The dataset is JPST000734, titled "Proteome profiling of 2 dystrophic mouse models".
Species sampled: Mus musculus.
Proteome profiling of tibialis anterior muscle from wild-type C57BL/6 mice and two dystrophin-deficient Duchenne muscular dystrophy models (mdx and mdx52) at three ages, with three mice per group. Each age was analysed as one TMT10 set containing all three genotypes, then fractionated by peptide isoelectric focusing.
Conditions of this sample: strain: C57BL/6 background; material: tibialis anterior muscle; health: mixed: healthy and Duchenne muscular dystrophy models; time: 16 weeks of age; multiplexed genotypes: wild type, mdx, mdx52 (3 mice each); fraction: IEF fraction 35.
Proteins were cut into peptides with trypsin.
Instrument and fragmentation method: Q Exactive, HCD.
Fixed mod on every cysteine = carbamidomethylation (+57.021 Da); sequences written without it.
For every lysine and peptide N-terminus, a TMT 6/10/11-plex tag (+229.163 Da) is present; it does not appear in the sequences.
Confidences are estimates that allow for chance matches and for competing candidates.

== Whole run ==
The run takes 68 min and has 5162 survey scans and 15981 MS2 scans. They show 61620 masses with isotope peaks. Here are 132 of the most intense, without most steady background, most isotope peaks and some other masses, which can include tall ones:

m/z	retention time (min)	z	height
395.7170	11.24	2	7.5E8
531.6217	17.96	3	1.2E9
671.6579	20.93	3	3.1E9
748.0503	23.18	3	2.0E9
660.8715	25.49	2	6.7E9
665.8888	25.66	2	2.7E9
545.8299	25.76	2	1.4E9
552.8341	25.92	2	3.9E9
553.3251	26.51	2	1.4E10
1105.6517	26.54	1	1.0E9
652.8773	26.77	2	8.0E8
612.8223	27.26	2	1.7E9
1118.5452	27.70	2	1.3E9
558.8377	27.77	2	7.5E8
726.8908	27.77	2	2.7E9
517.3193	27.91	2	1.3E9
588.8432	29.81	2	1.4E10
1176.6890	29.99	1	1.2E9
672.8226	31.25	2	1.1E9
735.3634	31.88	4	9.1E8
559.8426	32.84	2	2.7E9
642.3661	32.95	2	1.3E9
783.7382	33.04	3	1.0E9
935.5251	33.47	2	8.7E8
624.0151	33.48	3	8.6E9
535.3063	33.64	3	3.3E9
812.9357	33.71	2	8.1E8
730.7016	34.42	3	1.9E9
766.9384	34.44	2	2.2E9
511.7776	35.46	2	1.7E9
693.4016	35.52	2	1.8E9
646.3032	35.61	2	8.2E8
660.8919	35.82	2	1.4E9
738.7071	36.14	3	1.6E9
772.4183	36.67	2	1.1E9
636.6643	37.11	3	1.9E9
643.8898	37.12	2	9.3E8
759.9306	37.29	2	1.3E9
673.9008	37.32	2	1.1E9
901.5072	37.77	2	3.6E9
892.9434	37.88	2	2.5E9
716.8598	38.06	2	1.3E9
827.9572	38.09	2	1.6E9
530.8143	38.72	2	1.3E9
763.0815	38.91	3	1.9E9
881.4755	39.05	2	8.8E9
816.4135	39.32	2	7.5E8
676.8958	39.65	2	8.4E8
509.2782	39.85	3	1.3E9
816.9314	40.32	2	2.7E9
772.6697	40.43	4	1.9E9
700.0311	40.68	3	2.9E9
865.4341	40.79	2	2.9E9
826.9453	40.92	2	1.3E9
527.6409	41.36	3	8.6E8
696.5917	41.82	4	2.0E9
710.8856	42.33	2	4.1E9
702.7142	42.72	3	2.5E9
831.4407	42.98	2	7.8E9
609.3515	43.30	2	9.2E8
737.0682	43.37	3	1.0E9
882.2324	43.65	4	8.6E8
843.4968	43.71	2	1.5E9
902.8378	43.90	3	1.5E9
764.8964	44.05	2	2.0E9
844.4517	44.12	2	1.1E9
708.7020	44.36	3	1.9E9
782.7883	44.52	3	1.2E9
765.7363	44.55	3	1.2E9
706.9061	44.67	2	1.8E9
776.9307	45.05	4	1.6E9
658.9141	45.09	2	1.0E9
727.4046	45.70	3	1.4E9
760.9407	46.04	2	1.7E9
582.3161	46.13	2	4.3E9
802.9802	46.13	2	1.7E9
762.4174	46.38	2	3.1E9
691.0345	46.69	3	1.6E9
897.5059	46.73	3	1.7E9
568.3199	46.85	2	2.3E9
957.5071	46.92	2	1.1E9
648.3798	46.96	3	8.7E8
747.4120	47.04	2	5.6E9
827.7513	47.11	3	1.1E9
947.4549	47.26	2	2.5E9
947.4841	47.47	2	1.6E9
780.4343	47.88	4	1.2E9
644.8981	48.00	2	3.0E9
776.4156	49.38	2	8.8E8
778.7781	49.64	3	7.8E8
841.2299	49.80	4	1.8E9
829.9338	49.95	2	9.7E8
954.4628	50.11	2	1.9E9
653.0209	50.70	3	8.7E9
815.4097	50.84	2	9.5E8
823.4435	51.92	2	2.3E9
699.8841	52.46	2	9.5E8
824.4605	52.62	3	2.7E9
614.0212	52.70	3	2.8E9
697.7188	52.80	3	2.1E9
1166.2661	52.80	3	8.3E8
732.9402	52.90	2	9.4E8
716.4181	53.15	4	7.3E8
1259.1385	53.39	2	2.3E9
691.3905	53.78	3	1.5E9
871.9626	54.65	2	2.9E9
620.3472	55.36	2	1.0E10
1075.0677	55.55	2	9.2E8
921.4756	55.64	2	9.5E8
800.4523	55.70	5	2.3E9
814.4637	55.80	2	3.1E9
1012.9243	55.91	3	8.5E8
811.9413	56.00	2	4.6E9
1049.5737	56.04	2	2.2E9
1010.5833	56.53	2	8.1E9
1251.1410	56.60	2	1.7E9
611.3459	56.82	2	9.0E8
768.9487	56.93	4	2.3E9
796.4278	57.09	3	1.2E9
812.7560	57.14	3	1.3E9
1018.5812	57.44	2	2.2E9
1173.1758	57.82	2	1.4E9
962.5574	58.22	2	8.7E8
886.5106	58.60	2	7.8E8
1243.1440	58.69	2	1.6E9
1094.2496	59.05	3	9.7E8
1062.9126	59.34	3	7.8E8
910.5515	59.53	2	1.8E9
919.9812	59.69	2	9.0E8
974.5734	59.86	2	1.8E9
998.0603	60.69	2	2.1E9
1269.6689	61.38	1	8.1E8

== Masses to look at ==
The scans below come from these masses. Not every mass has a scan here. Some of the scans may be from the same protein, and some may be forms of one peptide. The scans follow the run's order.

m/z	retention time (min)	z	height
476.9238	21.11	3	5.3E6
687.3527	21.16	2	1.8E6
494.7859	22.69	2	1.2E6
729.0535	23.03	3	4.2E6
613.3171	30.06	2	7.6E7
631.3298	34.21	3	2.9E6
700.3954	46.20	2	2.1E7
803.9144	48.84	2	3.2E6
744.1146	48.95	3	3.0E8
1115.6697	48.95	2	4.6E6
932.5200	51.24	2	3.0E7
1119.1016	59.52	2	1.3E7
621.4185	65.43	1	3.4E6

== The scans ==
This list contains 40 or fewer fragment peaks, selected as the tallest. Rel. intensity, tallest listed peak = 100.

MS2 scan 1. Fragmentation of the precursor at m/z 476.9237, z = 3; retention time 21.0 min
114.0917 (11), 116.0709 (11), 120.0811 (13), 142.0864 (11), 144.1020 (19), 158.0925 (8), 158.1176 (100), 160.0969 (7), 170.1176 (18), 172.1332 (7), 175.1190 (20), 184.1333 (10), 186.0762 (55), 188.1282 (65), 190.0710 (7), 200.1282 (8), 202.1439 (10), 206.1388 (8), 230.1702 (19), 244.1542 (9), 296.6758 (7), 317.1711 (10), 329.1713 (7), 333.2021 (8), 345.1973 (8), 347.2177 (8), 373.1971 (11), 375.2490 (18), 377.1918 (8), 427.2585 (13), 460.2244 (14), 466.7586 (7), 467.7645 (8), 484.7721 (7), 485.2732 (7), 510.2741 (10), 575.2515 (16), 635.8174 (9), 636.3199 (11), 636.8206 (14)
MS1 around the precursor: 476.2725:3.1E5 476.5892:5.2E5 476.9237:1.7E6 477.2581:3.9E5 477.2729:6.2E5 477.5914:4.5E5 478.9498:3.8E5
Fragment matches:
* 175.12 = y1
* 427.26 = y5^2+
* 484.77 = y6^2+
* 345.20 = b1
* 460.22 = b2
* 575.25 = b3
* 466.76 = b4^2+
* 510.27 = b5^2+
* 158.09 = y1-NH3
* 120.08 = F immonium
* 230.17 = cleaved tag
* 485.27 = y6^2+ iso1
Match: DDDKSFSR as its M+1 isotope (prob. 99%)

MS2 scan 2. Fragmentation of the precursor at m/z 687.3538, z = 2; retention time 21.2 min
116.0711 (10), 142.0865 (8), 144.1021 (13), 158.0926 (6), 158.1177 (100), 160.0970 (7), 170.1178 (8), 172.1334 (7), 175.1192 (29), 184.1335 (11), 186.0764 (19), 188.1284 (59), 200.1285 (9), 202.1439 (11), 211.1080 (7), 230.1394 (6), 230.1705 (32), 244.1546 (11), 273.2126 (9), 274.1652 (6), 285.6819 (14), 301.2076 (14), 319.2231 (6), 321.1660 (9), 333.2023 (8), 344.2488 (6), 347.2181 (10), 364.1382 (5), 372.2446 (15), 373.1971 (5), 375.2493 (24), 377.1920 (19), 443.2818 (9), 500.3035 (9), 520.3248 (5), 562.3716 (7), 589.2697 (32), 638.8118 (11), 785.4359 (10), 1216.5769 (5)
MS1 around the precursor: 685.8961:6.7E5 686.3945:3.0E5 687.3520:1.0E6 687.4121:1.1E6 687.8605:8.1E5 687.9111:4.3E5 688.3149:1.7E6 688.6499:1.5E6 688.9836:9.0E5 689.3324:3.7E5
Fragment matches:
* 175.12 = y1
* 589.27 = y7
* 301.21 = b1
* 372.24 = b2
* 443.28 = b3
* 500.30 = b4
* 785.44 = b7
* 158.09 = y1-NH3
* 273.21 = a1
* 344.25 = a2
* 230.17 = cleaved tag
Match: AAAGLGDGGGGGER (prob. 90%)

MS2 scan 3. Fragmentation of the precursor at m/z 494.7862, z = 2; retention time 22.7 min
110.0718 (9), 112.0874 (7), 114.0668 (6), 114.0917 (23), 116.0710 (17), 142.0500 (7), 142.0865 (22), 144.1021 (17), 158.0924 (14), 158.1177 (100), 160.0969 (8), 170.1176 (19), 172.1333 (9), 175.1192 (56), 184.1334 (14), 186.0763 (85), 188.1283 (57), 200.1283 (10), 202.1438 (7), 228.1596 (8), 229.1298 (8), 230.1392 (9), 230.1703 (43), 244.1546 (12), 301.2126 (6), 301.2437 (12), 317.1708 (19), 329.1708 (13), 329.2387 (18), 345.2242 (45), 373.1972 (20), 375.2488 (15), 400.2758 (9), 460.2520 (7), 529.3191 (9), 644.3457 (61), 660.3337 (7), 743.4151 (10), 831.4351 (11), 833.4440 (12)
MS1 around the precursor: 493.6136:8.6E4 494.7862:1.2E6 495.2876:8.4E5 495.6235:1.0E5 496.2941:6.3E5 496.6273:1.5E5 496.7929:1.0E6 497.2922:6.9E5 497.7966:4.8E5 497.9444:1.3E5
Fragment matches:
* 175.12 = y1
* 345.22 = y3
* 460.25 = y4
* 660.33 = y6
* 329.24 = b1
* 400.28 = b2
* 529.32 = b3
* 644.35 = b4
* 743.42 = b5
* 158.09 = y1-NH3
* 229.13 = y2-NH3
* 301.24 = a1
* 112.09 = R-NH3 immonium
* 230.17 = cleaved tag
Match: VAEDVAR (prob. 99%)

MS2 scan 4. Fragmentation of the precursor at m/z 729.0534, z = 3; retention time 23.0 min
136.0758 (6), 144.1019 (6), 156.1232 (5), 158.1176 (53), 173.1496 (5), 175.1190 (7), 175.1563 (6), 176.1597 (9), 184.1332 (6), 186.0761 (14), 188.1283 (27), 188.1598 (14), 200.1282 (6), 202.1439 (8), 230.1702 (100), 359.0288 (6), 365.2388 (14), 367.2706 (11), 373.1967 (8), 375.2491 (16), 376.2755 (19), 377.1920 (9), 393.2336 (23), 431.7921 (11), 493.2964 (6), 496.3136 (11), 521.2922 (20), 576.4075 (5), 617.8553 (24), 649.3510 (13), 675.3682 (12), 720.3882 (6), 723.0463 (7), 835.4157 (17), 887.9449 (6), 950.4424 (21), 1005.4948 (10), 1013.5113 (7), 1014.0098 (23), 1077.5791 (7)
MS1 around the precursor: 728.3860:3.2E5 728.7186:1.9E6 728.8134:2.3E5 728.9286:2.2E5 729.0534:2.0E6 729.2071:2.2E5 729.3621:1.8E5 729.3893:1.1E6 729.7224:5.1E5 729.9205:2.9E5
Fragment matches:
* 376.28 = y1
* 367.27 = y2^2+
* 431.79 = y3^2+
* 496.31 = y4^2+
* 617.86 = y6^2+
* 723.05 = precursor-H2O^3+
* 230.17 = cleaved tag
Match: CMLEGMNEEEKK (prob. 55%)

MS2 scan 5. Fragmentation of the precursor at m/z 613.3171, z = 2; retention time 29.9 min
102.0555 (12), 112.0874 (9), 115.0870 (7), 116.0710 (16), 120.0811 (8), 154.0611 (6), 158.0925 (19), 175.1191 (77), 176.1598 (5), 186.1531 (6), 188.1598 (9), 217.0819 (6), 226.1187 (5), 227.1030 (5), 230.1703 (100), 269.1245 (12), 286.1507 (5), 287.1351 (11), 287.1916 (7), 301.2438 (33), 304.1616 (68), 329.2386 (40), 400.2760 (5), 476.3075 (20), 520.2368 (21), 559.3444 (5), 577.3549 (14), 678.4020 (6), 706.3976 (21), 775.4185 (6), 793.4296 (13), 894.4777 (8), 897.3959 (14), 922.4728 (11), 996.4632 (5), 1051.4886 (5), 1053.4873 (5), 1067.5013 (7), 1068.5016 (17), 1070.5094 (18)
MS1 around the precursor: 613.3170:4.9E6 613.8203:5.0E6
Fragment matches:
* 175.12 = y1
* 304.16 = y2
* 520.24 = y4
* 897.40 = y7
* 329.24 = b1
* 476.31 = b2
* 577.35 = b3
* 706.40 = b4
* 793.43 = b5
* 922.47 = b6
* 158.09 = y1-NH3
* 286.15 = y2-H2O
* 287.14 = y2-NH3
* 559.34 = b3-H2O
* 775.42 = b5-H2O
* 301.24 = a1
* 678.40 = a4
* 894.48 = a6
* 217.08 = internal ES
* 102.06 = E immonium
* 112.09 = R-NH3 immonium
* 120.08 = F immonium
* 230.17 = cleaved tag
Match: VFTESEER (prob. 99%)

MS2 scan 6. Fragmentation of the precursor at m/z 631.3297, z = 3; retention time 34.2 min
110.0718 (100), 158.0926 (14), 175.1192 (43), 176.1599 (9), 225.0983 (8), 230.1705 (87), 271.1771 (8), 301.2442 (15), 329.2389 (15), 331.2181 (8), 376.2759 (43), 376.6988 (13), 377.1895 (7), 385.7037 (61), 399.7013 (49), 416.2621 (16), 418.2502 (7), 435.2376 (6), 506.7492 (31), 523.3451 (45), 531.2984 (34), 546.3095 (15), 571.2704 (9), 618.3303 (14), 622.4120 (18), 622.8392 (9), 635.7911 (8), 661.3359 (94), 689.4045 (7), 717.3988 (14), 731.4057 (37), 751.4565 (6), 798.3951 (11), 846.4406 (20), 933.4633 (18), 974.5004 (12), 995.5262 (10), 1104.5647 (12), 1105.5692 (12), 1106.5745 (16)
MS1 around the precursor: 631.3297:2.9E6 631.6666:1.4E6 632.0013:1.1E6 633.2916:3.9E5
Fragment matches:
* 376.28 = y1
* 523.35 = y2
* 622.41 = y3
* 751.46 = y4
* 995.53 = y6
* 331.22 = b1
* 418.25 = b2
* 546.31 = b3
* 661.34 = b4
* 798.40 = b5
* 399.70 = b5^2+
* 506.75 = b7^2+
* 571.27 = b8^2+
* 635.79 = b9^2+
* 110.07 = H immonium
* 230.17 = cleaved tag
Match: TSQDHVDEEVFK (prob. 99%)
Likely interfering peptide: VSDSVEQLR (2+), giving y1 175.12, y3 416.26, b3 531.30, b4 618.33, b5 717.40, y6 731.41, b6 846.44, y8 933.46, b7 974.50

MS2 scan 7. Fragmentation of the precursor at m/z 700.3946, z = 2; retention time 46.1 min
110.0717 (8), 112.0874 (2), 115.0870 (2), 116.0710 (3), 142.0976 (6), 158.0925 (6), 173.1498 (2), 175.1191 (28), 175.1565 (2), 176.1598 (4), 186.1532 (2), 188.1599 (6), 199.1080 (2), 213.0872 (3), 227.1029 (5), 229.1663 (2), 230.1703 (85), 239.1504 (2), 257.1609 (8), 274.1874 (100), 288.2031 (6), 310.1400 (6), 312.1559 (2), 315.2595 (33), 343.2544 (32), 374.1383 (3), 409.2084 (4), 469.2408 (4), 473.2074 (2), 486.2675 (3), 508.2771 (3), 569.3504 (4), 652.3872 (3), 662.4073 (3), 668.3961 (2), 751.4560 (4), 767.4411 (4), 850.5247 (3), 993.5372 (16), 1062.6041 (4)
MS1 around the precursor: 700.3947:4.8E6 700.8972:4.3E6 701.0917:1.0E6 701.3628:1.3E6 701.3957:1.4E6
Fragment matches:
* 175.12 = y1
* 274.19 = y2
* 486.27 = y4
* 343.25 = b1
* 569.35 = b3
* 158.09 = y1-NH3
* 257.16 = y2-NH3
* 469.24 = y4-NH3
* 767.44 = y7-CH4SO
* 993.54 = y9-CH4SO
* 652.39 = b4-CH4SO
* 751.46 = b5-CH4SO
* 850.52 = b6-CH4SO
* 1062.60 = b8-CH4SO
* 315.26 = a1
* 668.40 = precursor-CH4SO^2+
* 199.11 = internal PE-CO
* 213.09 = internal PD
* 227.10 = internal PE
* 312.16 = internal VPD
* 374.14 = internal PEM[Oxidation]
* 473.21 = internal PEM[Oxidation]V
* 112.09 = R-NH3 immonium
* 230.17 = cleaved tag
Match: IPEM[Oxidation]VVPDVR (prob. 99%)

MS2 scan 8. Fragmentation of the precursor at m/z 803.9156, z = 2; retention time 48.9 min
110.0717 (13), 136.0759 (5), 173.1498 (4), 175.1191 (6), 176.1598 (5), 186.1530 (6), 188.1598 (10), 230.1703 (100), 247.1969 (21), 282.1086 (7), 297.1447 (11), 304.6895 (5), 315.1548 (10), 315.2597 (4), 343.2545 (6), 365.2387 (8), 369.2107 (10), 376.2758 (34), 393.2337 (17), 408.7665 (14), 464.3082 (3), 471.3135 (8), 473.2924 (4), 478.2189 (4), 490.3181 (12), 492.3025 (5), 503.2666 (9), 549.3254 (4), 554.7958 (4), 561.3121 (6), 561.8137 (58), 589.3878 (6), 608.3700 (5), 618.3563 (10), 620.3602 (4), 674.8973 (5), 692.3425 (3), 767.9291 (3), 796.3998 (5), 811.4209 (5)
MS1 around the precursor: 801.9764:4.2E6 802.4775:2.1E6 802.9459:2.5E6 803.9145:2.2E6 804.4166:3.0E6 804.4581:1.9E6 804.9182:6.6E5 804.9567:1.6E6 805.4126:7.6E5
Fragment matches:
* 376.28 = y1
* 796.40 = y4
* 393.23 = b1
* 492.30 = b2
* 549.33 = b3
* 811.42 = b5
* 473.29 = y2-H2O
* 692.34 = y3-NH3
* 365.24 = a1
* 464.31 = a2
* 136.08 = Y immonium
* 230.17 = cleaved tag
Match: YVGFDSW[Dioxidation]DK (prob. 90%)

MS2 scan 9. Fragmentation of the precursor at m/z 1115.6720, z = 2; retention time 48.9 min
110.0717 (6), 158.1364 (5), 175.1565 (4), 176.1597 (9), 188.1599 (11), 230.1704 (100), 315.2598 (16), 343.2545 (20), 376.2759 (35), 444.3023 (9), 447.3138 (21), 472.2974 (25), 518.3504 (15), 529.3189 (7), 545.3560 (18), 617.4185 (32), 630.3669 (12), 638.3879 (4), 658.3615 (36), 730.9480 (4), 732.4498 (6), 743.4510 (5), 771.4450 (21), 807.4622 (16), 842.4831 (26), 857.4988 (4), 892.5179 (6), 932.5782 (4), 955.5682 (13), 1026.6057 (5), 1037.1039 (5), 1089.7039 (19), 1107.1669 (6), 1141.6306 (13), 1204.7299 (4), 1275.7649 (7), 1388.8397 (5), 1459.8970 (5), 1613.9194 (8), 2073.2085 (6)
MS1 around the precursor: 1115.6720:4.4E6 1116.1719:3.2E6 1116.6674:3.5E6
Fragment matches:
* 376.28 = y1
* 447.31 = y2
* 518.35 = y3
* 617.42 = y4
* 732.45 = y5
* 1089.70 = y6
* 1204.73 = y7
* 1275.76 = y8
* 638.39 = y8^2+
* 1459.90 = y10
* 343.25 = b1
* 472.30 = b2
* 529.32 = b3
* 658.36 = b4
* 771.45 = b5
* 842.48 = b6
* 955.57 = b7
* 1026.61 = b8
* 1141.63 = b9
* 1613.92 = b11
* 807.46 = b11^2+
* 892.52 = b13^2+
* 315.26 = a1
* 444.30 = a2
* 630.37 = a4
* 743.45 = a5
* 230.17 = cleaved tag
Match: LEGELALADKDVAAK (prob. 99%)

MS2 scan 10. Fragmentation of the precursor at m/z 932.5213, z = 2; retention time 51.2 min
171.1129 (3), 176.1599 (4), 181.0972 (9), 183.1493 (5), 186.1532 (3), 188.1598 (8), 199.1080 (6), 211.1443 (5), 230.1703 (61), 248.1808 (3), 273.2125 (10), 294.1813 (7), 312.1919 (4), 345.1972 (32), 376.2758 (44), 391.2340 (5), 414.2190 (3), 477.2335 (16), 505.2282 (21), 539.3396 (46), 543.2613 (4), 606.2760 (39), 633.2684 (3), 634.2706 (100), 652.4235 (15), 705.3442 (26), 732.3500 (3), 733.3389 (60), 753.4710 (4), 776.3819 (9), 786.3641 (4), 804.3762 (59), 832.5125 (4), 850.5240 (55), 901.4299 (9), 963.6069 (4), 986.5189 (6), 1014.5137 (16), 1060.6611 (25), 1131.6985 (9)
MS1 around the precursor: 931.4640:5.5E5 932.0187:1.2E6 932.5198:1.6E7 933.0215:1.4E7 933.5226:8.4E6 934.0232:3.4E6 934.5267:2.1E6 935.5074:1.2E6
Fragment matches:
* 376.28 = y1
* 539.34 = y2
* 652.42 = y3
* 753.47 = y4
* 850.52 = y5
* 963.61 = y6
* 1060.66 = y7
* 1131.70 = y8
* 345.20 = b1
* 505.23 = b2
* 634.27 = b3
* 733.34 = b4
* 804.38 = b5
* 901.43 = b6
* 1014.51 = b7
* 832.51 = y5-H2O
* 786.36 = b5-H2O
* 477.23 = a2
* 606.28 = a3
* 705.34 = a4
* 776.38 = a5
* 986.52 = a7
* 171.11 = internal VA
* 181.10 = internal PT-H2O
* 183.15 = internal PL-CO
* 199.11 = internal PT
* 211.14 = internal PL
* 294.18 = internal LPT-H2O
* 312.19 = internal LPT
* 230.17 = cleaved tag
Match: DCEVAPLPTIYK (prob. 99%)

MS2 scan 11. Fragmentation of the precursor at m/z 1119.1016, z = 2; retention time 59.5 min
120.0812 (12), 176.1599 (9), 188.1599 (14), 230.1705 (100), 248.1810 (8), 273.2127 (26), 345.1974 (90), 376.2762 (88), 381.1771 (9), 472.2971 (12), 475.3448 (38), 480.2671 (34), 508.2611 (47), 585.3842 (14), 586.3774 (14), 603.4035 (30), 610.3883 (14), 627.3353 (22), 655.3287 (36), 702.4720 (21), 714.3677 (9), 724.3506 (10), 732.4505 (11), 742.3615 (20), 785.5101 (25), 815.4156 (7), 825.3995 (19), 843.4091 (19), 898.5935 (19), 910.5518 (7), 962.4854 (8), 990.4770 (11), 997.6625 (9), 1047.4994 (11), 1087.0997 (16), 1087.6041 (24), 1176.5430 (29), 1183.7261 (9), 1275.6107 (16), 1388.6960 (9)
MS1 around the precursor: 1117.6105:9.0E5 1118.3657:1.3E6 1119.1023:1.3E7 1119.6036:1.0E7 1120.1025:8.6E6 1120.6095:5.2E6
Fragment matches:
* 376.28 = y1
* 475.34 = y2
* 603.40 = y3
* 702.47 = y4
* 345.20 = b1
* 508.26 = b2
* 655.33 = b3
* 742.36 = b4
* 843.41 = b5
* 990.48 = b6
* 1047.50 = b7
* 1176.54 = b8
* 1275.61 = b9
* 1388.70 = b10
* 586.38 = y3-NH3
* 785.51 = y5-CH4SO
* 898.59 = y6-CH4SO
* 997.66 = y7-CH4SO
* 1183.73 = y9-CH4SO
* 724.35 = b4-H2O
* 825.40 = b5-H2O
* 480.27 = a2
* 627.34 = a3
* 714.37 = a4
* 815.42 = a5
* 962.49 = a6
* 1087.10 = precursor-CH4SO^2+
* 120.08 = F immonium
* 230.17 = cleaved tag
* 1087.60 = precursor-CH4SO^2+ iso1
Match: DYFSTFGEVLM[Oxidation]VQVK (prob. 99%)

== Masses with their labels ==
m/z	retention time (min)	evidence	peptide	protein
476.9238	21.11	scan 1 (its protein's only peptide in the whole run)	DDDKSFSR as its M+1 isotope	Usp7 (rests on one peptide)
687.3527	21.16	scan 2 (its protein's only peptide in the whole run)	AAAGLGDGGGGGER	Rufy1 (rests on one peptide)
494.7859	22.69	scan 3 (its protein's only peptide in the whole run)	VAEDVAR	Hjv (rests on one peptide)
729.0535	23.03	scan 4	CMLEGMNEEEKK (uncertain)	Myo7a, if the peptide is right
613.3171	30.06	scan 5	VFTESEER	Plaa
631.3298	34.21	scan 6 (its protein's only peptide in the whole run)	TSQDHVDEEVFK	Riok1 (rests on one peptide)
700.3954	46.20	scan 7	IPEM[Oxidation]VVPDVR	Prx
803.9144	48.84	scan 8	YVGFDSW[Dioxidation]DK	Usp15
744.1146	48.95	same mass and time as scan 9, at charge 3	LEGELALADKDVAAK	Ahnak2
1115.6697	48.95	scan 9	LEGELALADKDVAAK	Ahnak2
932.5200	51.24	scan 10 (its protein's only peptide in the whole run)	DCEVAPLPTIYK	Trim54 (rests on one peptide)
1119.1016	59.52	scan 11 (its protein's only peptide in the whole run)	DYFSTFGEVLM[Oxidation]VQVK	Tardbp (rests on one peptide)
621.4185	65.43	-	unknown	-